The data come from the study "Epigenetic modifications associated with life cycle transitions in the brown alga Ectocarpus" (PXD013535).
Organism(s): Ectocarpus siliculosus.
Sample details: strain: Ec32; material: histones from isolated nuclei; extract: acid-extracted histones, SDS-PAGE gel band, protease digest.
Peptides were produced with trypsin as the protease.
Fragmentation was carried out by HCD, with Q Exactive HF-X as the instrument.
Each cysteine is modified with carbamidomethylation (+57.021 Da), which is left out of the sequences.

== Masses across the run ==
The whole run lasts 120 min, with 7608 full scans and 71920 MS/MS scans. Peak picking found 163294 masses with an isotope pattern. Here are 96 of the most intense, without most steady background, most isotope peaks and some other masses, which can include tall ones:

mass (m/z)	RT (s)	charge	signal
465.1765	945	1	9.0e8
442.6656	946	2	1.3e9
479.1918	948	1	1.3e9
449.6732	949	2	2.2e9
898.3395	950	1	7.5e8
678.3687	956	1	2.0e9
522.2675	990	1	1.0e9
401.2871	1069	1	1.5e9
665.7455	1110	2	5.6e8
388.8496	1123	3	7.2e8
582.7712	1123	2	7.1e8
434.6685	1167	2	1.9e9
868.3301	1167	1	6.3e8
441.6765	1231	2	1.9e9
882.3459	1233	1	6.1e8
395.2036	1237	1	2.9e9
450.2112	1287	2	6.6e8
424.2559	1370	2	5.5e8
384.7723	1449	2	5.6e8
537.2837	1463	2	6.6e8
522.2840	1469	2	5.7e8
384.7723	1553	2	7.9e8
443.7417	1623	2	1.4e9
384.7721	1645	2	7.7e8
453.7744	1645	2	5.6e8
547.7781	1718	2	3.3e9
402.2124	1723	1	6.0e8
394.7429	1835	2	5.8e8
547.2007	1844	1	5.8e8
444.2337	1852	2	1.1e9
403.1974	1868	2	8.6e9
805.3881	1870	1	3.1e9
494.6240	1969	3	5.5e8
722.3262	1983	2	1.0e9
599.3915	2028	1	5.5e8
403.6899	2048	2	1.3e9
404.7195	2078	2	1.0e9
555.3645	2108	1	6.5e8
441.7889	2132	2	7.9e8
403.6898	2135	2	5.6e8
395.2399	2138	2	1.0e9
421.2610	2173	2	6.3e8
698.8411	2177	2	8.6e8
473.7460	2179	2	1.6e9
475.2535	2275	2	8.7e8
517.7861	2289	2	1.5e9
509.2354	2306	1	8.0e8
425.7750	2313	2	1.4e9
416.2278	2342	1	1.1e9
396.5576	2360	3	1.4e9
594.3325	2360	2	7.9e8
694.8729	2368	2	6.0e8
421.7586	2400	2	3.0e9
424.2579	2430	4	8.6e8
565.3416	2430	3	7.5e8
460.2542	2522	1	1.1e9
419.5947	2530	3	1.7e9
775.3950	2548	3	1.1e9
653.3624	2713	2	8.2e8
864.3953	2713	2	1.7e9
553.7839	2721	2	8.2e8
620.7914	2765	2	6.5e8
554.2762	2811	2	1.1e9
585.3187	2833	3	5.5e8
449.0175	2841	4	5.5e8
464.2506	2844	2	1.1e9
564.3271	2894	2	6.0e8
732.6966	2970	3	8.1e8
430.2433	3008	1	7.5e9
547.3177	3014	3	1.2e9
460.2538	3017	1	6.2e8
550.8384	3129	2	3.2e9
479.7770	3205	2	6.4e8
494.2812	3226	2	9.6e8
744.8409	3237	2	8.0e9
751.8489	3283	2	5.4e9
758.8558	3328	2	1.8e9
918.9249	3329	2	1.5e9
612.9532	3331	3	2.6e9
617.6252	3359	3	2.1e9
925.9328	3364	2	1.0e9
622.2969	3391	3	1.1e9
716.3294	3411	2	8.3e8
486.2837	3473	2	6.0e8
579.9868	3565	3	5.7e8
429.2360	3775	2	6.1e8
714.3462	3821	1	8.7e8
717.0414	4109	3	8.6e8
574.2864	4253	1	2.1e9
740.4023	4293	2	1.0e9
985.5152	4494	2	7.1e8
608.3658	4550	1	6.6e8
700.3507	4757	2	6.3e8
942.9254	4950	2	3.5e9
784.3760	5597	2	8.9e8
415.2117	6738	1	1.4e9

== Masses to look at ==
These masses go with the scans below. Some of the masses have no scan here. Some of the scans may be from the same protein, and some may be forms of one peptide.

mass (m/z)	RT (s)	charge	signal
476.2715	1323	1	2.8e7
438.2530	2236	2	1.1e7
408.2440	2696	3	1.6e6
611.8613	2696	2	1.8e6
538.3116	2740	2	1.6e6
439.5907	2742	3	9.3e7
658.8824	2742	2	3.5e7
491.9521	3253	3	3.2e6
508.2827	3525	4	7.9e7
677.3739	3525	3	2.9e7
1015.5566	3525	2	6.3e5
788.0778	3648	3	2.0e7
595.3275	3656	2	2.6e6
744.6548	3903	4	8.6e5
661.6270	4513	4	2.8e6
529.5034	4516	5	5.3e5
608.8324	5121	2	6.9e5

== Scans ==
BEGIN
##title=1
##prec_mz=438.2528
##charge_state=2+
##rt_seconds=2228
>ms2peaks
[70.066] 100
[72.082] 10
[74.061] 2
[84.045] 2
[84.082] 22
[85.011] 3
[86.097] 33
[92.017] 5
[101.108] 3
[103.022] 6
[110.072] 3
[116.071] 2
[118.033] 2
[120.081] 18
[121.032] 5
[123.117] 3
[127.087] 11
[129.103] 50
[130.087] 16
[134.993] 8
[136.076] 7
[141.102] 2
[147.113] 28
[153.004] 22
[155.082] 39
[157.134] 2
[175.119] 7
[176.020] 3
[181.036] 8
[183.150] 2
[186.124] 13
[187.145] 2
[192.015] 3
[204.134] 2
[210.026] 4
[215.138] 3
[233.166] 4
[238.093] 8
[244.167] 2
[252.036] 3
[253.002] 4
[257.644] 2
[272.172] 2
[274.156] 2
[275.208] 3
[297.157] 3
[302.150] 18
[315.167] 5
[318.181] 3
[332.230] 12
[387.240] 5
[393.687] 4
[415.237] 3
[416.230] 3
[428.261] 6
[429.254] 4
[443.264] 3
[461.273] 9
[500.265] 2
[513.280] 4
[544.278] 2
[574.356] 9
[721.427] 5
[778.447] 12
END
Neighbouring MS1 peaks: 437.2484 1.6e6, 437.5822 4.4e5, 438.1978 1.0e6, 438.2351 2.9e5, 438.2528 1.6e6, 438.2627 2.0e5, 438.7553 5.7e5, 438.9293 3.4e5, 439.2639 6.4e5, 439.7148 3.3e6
Best hit: PGFIEGKK
Match confidence: 0.99
Protein: Extrinsic protein in photosystem II (Esi_0099_0089, D8LUC2)
Peak labels:
70.066 → Imm-P
84.045 → Imm-E-H2O
84.082 → Imm-K-NH3
86.097 → Imm-L/I
101.108 → Imm-K
120.081 → Imm-F
127.087 → a2
129.103 → y1-H2O
130.087 → y1-NH3
147.113 → y1
155.082 → b2
186.124 → int GK
274.156 → a3
275.208 → y2
297.157 → int EGK-H2O
302.150 → b3
315.167 → int EGK
318.181 → int GFI
332.230 → y3
387.240 → a4
415.237 → b4
443.264 → y4-H2O
461.273 → y4
544.278 → b5
574.356 → y5
721.427 → y6
778.447 → y7

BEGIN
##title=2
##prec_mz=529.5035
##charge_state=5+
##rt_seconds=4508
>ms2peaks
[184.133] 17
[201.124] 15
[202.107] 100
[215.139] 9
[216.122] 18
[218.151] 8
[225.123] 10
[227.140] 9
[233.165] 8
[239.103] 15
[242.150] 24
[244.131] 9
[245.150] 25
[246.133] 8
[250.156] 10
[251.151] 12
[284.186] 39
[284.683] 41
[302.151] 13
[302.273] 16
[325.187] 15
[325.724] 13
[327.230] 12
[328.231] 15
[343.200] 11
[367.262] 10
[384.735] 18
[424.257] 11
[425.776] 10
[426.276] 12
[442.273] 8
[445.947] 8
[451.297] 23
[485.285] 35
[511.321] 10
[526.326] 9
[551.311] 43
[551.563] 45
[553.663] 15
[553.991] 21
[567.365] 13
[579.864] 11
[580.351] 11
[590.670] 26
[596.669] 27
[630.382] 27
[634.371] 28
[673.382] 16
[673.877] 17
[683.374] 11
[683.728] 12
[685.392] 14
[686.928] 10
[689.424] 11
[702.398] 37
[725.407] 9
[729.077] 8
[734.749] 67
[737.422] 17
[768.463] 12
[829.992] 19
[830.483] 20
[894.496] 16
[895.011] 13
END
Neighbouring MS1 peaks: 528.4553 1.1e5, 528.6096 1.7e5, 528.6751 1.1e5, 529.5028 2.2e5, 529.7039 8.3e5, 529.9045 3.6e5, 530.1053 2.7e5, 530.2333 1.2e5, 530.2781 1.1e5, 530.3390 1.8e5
Best hit: LQTVPGFIEGKKWEEIRSLLTAK
Match confidence: 0.99
Protein: Extrinsic protein in photosystem II (Esi_0099_0089, D8LUC2)
Peak labels:
201.124 → y2-NH3
218.151 → y2
225.123 → b2-NH3
242.150 → b2
302.151 → int PGF
325.187 → b3-H2O
343.200 → b3
424.257 → b4-H2O
442.273 → b4
451.297 → y8 2+
553.663 → y14 3+
596.669 → y15 3+
634.371 → y16 3+
673.382 → y11 2+
702.398 → y18 3+
725.407 → b7-H2O
734.749 → y19 3+
737.422 → y12 2+
829.992 → y14 2+
894.496 → y15 2+

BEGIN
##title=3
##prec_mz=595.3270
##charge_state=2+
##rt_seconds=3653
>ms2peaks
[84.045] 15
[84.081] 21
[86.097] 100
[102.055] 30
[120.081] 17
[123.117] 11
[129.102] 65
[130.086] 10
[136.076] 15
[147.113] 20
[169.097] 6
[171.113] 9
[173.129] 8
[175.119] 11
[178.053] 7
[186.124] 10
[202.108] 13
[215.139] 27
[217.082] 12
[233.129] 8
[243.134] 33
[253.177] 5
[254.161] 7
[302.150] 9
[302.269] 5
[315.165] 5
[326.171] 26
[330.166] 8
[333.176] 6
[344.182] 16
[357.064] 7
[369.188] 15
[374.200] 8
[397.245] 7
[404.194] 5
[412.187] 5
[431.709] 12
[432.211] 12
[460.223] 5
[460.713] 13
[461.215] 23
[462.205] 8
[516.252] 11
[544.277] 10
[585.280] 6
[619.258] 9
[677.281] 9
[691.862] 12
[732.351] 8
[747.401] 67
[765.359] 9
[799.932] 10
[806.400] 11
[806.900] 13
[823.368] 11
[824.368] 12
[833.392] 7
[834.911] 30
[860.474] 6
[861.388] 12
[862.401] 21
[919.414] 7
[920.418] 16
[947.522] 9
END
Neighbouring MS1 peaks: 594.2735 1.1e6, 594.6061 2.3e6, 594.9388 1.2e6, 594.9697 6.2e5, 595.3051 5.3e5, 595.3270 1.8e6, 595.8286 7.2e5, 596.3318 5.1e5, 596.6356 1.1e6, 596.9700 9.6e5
Best hit: LQ[+0.9840]TVPGFIEGK
Match confidence: 0.99
Protein: Extrinsic protein in photosystem II (Esi_0099_0089, D8LUC2)
Peak labels:
84.045 → Imm-E-H2O
84.081 → Imm-K-NH3
86.097 → Imm-L/I
102.055 → Imm-E
120.081 → Imm-F
129.102 → y1-H2O
130.086 → y1-NH3
147.113 → y1
186.124 → y2-H2O
215.139 → a2
243.134 → b2
302.150 → int PGF
315.165 → y3-H2O
326.171 → b3-H2O
330.166 → int Q[+0.9840]TV
333.176 → y3
344.182 → b3
374.200 → y7 2+
544.277 → int PGFIE
747.401 → y7
947.522 → y9

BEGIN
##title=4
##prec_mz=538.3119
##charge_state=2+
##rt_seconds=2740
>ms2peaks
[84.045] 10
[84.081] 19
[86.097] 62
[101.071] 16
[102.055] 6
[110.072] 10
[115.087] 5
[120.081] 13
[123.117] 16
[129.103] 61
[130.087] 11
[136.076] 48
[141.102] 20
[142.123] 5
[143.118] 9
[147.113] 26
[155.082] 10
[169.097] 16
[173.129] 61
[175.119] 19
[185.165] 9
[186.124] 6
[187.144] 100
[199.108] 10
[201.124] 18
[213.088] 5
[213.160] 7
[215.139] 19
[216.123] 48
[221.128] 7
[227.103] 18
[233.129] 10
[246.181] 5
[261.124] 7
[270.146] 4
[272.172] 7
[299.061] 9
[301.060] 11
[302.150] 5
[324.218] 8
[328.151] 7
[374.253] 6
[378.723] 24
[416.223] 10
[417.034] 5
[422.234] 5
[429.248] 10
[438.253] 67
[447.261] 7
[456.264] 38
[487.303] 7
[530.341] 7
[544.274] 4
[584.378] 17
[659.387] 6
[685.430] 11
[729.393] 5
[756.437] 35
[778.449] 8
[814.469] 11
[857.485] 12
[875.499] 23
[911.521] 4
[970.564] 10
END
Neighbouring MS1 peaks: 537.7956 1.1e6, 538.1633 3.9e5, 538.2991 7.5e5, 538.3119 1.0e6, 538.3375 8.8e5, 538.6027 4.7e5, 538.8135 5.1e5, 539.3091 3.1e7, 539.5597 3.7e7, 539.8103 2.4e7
Best hit: TVPGFIEGKK
Match confidence: 0.50
Protein: Extrinsic protein in photosystem II (Esi_0099_0089, D8LUC2), if the peptide is right
Peak labels:
84.045 → Imm-E-H2O
84.081 → Imm-K-NH3
86.097 → Imm-L/I
102.055 → Imm-E
120.081 → Imm-F
129.103 → y1-H2O
130.087 → y1-NH3
147.113 → y1
173.129 → a2
201.124 → b2
302.150 → int PGF
429.248 → y8-H2O 2+
438.253 → y8 2+
544.274 → int PGFIE
778.449 → y7
857.485 → y8-H2O
875.499 → y8

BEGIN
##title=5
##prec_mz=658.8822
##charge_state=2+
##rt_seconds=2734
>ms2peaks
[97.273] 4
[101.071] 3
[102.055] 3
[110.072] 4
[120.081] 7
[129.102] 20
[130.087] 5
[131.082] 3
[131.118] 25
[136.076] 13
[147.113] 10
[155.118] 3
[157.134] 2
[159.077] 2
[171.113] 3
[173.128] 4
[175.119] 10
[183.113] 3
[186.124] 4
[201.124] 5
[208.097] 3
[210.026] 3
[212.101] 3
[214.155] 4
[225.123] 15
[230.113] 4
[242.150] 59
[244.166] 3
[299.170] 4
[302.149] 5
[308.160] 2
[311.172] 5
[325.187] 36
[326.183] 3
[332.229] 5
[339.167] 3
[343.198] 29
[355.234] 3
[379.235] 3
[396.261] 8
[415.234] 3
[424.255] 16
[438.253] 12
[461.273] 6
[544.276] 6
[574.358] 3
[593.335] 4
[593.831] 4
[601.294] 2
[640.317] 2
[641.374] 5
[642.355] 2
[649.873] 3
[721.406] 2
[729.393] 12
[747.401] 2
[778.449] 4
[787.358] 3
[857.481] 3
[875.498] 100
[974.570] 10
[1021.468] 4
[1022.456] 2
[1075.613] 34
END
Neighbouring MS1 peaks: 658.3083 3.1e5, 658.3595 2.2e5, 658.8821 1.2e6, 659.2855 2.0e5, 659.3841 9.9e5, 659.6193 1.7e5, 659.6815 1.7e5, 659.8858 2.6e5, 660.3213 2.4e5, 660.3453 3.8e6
Relative to scan 1, this peptide measures about 441.26 Da heavier. The peaks in common include that scan's y1, y3, y4, y5 and y7.
Best hit: LQTVPGFIEGKK
Match confidence: 0.99
Protein: Extrinsic protein in photosystem II (Esi_0099_0089, D8LUC2)
Peak labels:
101.071 → Imm-Q
102.055 → Imm-E
120.081 → Imm-F
129.102 → y1-H2O
130.087 → y1-NH3
147.113 → y1
173.128 → int TV-CO
183.113 → int TV-H2O
186.124 → int GK
201.124 → int TV
212.101 → int QT-H2O
214.155 → a2
225.123 → b2-NH3
230.113 → int QT
242.150 → b2
302.149 → int PGF
325.187 → b3-H2O
332.229 → y3
343.198 → b3
415.234 → int PGFI
424.255 → b4-H2O
438.253 → y8 2+
461.273 → y4
544.276 → int PGFIE
574.358 → y5
593.335 → y11-H2O 2+
593.831 → y11-NH3 2+
601.294 → int PGFIEG
649.873 → precursor-H2O 2+
778.449 → y7
857.481 → y8-H2O
875.498 → y8
974.570 → y9
1075.613 → y10

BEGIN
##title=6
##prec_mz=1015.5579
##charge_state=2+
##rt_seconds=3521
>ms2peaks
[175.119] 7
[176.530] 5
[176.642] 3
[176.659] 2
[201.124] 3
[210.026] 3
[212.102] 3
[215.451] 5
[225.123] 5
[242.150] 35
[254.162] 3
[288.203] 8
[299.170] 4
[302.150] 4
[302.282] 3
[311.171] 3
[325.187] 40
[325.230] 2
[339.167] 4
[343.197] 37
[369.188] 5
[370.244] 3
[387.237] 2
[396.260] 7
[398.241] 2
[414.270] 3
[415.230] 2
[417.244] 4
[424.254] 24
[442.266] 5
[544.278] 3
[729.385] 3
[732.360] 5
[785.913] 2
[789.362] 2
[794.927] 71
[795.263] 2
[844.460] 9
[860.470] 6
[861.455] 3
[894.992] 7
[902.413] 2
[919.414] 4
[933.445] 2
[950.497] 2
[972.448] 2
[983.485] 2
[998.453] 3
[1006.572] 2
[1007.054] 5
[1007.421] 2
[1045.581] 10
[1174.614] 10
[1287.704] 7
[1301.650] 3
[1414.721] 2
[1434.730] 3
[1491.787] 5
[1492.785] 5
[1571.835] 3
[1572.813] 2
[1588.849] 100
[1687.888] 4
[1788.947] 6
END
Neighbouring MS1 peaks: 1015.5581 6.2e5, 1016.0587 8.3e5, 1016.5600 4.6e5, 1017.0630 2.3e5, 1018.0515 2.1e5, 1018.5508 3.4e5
Relative to scan 2, this peptide measures about 613.38 Da lighter. The peaks in common include scan 2's b2, b3 and b4.
Best hit: LQTVPGFIEGKKWEEIR
Match confidence: 0.99
Protein: Extrinsic protein in photosystem II (Esi_0099_0089, D8LUC2)
Peak labels:
175.119 → y1
201.124 → int TV
225.123 → b2-NH3
242.150 → b2
288.203 → y2
302.150 → int PGF
325.187 → b3-H2O
343.197 → b3
414.270 → a4
415.230 → int PGFI
417.244 → y3
424.254 → b4-H2O
442.266 → b4
544.278 → int PGFIE
732.360 → y5
785.913 → y13-H2O 2+
794.927 → y13 2+
844.460 → y14 2+
860.470 → y6
894.992 → y15 2+
950.497 → y16-NH3 2+
1007.054 → precursor-NH3 2+
1045.581 → y8
1174.614 → y9
1287.704 → y10
1491.787 → y12
1492.785 → y12 isotope
1571.835 → y13-NH3
1588.849 → y13
1788.947 → y15

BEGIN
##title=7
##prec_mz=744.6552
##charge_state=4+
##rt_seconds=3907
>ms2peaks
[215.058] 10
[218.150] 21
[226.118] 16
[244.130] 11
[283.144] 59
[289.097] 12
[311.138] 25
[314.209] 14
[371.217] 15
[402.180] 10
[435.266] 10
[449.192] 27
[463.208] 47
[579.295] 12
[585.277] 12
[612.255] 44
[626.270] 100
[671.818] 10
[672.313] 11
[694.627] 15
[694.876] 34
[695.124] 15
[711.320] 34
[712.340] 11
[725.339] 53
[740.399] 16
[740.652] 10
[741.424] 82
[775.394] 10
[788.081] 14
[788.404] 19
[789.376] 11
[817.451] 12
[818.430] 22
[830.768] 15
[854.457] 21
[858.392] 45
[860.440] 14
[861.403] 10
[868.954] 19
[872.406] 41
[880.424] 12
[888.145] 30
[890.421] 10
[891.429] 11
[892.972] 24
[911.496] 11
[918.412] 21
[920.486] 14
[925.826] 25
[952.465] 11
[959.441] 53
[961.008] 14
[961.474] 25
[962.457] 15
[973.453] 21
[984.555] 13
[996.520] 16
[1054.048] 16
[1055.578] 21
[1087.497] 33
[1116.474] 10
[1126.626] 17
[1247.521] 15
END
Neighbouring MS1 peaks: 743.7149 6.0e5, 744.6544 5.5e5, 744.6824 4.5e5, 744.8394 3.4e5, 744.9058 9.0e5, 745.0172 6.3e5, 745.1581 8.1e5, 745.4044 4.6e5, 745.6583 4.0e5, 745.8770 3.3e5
Best hit: SLLTAKAYSLRDAMNTLAADKPQAAGVAK
Match confidence: 0.90
Protein: Extrinsic protein in photosystem II (Esi_0099_0089, D8LUC2)
Peak labels:
218.150 → y2
314.209 → b3
371.217 → y8 2+
435.266 → y9 2+
694.627 → y27 4+
694.876 → y27 4+ isotope
695.124 → y27 4+ 2nd isotope
740.399 → precursor-NH3 4+
740.652 → precursor-NH3 4+ isotope
741.424 → y8
788.081 → y23 3+
818.430 → b15 2+
830.768 → y24 3+
854.457 → y25 3+
860.440 → b16-NH3 2+
868.954 → b16 2+
888.145 → y26 3+
925.826 → y27 3+
961.008 → b18 2+
984.555 → y10
996.520 → b19 2+
1054.048 → b20 2+
1055.578 → y11
1126.626 → y12

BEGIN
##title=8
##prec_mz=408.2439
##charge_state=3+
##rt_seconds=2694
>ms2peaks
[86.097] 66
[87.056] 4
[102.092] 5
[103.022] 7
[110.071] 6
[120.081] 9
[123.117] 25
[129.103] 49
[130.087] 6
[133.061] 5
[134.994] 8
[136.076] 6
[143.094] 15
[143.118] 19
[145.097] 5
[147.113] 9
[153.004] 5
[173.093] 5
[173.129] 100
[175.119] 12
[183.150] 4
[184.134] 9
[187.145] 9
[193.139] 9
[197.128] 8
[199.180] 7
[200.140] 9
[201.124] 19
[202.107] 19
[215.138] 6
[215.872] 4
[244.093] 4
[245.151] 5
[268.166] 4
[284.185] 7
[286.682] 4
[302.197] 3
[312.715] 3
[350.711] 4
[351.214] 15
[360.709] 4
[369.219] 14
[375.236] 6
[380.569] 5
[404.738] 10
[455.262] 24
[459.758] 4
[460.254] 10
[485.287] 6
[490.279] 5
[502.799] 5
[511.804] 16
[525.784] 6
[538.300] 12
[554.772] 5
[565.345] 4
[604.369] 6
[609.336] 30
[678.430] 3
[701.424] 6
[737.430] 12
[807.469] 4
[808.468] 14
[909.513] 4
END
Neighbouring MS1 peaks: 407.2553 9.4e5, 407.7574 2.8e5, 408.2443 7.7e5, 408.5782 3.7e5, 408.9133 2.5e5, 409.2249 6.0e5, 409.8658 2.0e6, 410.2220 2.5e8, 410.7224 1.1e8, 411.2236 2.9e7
Best hit: SLLTAKAYSLR
Match confidence: 0.99
Protein: Extrinsic protein in photosystem II (Esi_0099_0089, D8LUC2)
Peak labels:
86.097 → Imm-L/I
136.076 → Imm-Y
145.097 → int TA-CO
173.093 → int TA
173.129 → a2
175.119 → y1
187.145 → int LT-CO
197.128 → int LT-H2O
200.140 → int AK
201.124 → b2
215.138 → int LT
360.709 → y6-NH3 2+
369.219 → y6 2+
375.236 → y3
404.738 → y7 2+
455.262 → y8 2+
502.799 → y9-H2O 2+
511.804 → y9 2+
538.300 → y4
609.336 → y5
737.430 → y6
808.468 → y7
909.513 → y8

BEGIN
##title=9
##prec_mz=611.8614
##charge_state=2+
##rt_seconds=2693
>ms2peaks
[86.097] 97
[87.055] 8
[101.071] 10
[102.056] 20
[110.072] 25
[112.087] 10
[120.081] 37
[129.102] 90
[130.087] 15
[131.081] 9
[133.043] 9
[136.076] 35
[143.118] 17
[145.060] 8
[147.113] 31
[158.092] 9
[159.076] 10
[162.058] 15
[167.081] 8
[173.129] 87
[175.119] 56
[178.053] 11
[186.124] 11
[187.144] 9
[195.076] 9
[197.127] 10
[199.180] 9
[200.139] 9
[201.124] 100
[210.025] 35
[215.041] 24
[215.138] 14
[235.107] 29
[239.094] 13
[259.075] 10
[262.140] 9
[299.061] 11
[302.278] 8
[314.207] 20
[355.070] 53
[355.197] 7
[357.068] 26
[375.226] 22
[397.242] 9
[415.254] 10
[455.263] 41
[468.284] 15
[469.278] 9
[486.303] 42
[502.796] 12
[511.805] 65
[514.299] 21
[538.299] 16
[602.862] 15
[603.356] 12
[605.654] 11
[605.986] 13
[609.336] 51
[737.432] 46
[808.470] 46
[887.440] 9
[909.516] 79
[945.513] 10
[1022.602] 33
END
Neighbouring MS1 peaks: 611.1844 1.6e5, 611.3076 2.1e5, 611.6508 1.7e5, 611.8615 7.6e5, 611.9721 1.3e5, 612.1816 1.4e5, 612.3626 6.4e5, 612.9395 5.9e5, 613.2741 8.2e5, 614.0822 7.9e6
Same neutral mass as scan 8, in a different charge state and at about the same time. Shared peaks include that scan's y1, y4, y5, y6, y7, y8, y8 2+ and y9 2+.
Best hit: SLLTAKAYSLR
Match confidence: 0.99
Protein: Extrinsic protein in photosystem II (Esi_0099_0089, D8LUC2)
Peak labels:
86.097 → Imm-L/I
112.087 → Imm-R-NH3
136.076 → Imm-Y
158.092 → y1-NH3
173.129 → a2
175.119 → y1
187.144 → int LT-CO
197.127 → int LT-H2O
200.139 → int AK
201.124 → b2
215.138 → int LT
235.107 → int AY
314.207 → b3
397.242 → b4-H2O
415.254 → b4
455.263 → y8 2+
468.284 → b5-H2O
502.796 → y9-H2O 2+
511.805 → y9 2+
538.299 → y4
602.862 → precursor-H2O 2+
609.336 → y5
737.432 → y6
808.470 → y7
909.516 → y8
1022.602 → y9

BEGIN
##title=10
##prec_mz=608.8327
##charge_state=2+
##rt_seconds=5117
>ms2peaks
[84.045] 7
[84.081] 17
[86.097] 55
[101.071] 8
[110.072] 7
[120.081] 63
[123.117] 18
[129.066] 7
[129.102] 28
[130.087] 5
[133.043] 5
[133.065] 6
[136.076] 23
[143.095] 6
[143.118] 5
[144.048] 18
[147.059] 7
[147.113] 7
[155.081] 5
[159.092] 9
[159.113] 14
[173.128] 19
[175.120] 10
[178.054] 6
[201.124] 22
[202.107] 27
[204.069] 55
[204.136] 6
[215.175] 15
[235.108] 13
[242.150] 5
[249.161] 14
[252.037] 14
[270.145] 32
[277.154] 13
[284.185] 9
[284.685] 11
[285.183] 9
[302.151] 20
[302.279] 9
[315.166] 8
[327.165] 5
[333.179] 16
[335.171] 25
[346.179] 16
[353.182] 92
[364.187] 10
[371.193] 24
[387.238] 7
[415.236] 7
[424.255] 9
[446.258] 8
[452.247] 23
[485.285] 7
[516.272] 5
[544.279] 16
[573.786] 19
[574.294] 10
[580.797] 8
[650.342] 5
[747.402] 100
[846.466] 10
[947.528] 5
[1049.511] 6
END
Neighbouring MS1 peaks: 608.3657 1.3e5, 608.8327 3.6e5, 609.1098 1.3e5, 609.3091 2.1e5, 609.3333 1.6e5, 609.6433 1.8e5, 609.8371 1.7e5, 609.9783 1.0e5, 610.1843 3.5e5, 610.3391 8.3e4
Relative to scan 3, this peptide measures about 27.01 Da heavier. The peaks in common include that scan's y1, y3, y7 and y9. Shifted by that mass: scan 3's b2 to 270.145, b3 to 371.193.
Best hit: [+27.9949]-LQTVPGFIEGK
Match confidence: 0.90
Protein: Extrinsic protein in photosystem II (Esi_0099_0089, D8LUC2)
Peak labels:
84.045 → Imm-E-H2O
84.081 → Imm-K-NH3
86.097 → Imm-L/I
101.071 → Imm-Q
120.081 → Imm-F
129.102 → y1-H2O
130.087 → y1-NH3
147.113 → y1
155.081 → int PG
173.128 → int TV-CO
201.124 → int TV
204.136 → y2
242.150 → a2
270.145 → b2
302.151 → int PGF
315.166 → y3-H2O
333.179 → y3
353.182 → b3-H2O
371.193 → b3
415.236 → int PGFI
446.258 → y4
452.247 → b4-H2O
544.279 → int PGFIE
650.342 → y6
747.402 → y7
846.466 → y8
947.528 → y9

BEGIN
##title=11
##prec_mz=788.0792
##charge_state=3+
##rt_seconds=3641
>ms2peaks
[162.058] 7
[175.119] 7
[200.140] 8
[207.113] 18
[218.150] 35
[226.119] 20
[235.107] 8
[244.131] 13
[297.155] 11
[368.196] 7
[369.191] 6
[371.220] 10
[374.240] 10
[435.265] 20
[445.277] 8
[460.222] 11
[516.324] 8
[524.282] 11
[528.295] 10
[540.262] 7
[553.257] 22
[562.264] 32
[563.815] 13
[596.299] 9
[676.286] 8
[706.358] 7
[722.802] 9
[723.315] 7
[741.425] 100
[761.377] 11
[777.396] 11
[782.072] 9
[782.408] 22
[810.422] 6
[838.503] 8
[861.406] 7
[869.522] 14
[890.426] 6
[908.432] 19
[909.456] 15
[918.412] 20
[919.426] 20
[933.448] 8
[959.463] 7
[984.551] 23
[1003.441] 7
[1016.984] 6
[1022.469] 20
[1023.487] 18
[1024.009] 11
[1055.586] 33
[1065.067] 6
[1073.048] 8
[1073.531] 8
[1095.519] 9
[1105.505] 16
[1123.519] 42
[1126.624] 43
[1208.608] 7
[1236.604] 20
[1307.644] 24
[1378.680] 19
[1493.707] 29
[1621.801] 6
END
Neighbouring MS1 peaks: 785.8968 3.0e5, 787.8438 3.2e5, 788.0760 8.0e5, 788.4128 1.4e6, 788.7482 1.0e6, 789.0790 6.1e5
Relative to scan 7, this peptide measures about 613.38 Da lighter. The peaks in common include that scan's y2, y8, y8 2+, y9 2+, y10, y11 and y12. Moved by the same mass, divided by the ion's charge: that scan's b16 2+ to 562.264 (b10 2+ here).
Best hit: AYSLRDAMNTLAADKPQAAGVAK
Match confidence: 0.99
Protein: Extrinsic protein in photosystem II (Esi_0099_0089, D8LUC2)
Peak labels:
200.140 → y2-H2O
207.113 → a2
218.150 → y2
226.119 → int PQ
235.107 → b2
244.131 → int DK
297.155 → int PQA
368.196 → int PQAA
371.220 → y8 2+
374.240 → y4
435.265 → y9 2+
445.277 → y5
460.222 → int MNTL
524.282 → int PQAAGV
528.295 → y11 2+
553.257 → b10-H2O 2+
562.264 → b10 2+
563.815 → y12 2+
706.358 → b6
741.425 → y8
777.396 → b7
782.072 → precursor-H2O 3+
782.408 → precursor-NH3 3+
869.522 → y9
890.426 → b8-H2O
908.432 → b8
984.551 → y10
1022.469 → b9
1055.586 → y11
1073.048 → b21 2+
1095.519 → a10
1105.505 → b10-H2O
1123.519 → b10
1126.624 → y12
1208.608 → a11
1236.604 → b11
1307.644 → b12
1378.680 → b13
1493.707 → b14
1621.801 → b15

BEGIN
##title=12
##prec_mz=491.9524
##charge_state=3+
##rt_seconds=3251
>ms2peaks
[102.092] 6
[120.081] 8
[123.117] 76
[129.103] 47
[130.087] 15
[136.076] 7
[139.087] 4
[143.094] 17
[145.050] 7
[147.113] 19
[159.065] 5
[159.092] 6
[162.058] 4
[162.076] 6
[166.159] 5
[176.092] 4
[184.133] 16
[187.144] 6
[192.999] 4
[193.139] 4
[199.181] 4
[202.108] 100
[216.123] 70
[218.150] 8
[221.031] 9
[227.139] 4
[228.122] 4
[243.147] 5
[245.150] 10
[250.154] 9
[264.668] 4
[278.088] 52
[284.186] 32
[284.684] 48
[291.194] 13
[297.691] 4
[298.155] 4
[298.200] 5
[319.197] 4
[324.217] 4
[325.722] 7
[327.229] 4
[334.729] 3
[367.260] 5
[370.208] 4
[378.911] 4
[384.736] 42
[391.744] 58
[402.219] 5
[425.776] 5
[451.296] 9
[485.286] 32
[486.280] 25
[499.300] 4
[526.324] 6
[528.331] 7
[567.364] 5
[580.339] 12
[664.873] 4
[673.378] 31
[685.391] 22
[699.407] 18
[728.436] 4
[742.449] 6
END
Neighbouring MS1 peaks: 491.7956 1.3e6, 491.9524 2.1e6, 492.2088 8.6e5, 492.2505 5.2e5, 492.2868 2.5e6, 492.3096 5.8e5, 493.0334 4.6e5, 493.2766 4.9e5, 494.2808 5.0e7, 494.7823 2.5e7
Relative to scan 2, the neutral mass is about 1169.65 Da lighter. Recurring here: that scan's y2, y8 2+ and y11 2+.
Best hit: KWEEIRSLLTAK
Match confidence: 0.90
Protein: Extrinsic protein in photosystem II (Esi_0099_0089, D8LUC2)
Peak labels:
129.103 → y1-H2O
130.087 → y1-NH3
147.113 → y1
159.092 → Imm-W
218.150 → y2
298.155 → b2-NH3
319.197 → y3
451.296 → y8 2+
486.280 → precursor-NH3 3+
580.339 → y10 2+
673.378 → y11 2+

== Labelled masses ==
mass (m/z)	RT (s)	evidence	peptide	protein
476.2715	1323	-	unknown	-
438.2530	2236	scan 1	PGFIEGKK	Extrinsic protein in photosystem II (D8LUC2)
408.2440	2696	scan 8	SLLTAKAYSLR	Extrinsic protein in photosystem II (D8LUC2)
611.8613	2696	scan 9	SLLTAKAYSLR	Extrinsic protein in photosystem II (D8LUC2)
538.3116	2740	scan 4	TVPGFIEGKK (only a guess)	Extrinsic protein in photosystem II (D8LUC2), if the peptide is right
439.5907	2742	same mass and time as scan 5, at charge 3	LQTVPGFIEGKK	Extrinsic protein in photosystem II (D8LUC2)
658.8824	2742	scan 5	LQTVPGFIEGKK	Extrinsic protein in photosystem II (D8LUC2)
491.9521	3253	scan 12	KWEEIRSLLTAK	Extrinsic protein in photosystem II (D8LUC2)
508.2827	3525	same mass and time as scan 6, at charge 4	LQTVPGFIEGKKWEEIR	Extrinsic protein in photosystem II (D8LUC2)
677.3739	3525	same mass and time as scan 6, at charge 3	LQTVPGFIEGKKWEEIR	Extrinsic protein in photosystem II (D8LUC2)
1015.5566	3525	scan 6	LQTVPGFIEGKKWEEIR	Extrinsic protein in photosystem II (D8LUC2)
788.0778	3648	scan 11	AYSLRDAMNTLAADKPQAAGVAK	Extrinsic protein in photosystem II (D8LUC2)
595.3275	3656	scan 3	LQ[+0.9840]TVPGFIEGK	Extrinsic protein in photosystem II (D8LUC2)
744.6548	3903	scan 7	SLLTAKAYSLRDAMNTLAADKPQAAGVAK	Extrinsic protein in photosystem II (D8LUC2)
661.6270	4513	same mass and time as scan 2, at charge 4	LQTVPGFIEGKKWEEIRSLLTAK	Extrinsic protein in photosystem II (D8LUC2)
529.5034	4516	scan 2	LQTVPGFIEGKKWEEIRSLLTAK	Extrinsic protein in photosystem II (D8LUC2)
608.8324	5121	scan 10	[+27.9949]-LQTVPGFIEGK	Extrinsic protein in photosystem II (D8LUC2)

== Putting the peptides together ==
- Scans 1, 2, 3, 5, 6, 7, 8, 9, 10, 11 and 12: 9 peptides of Extrinsic protein in photosystem II (Esi_0099_0089, D8LUC2). These scans cover residues 129-174 of its 213 residues. Scan 4 may belong here too.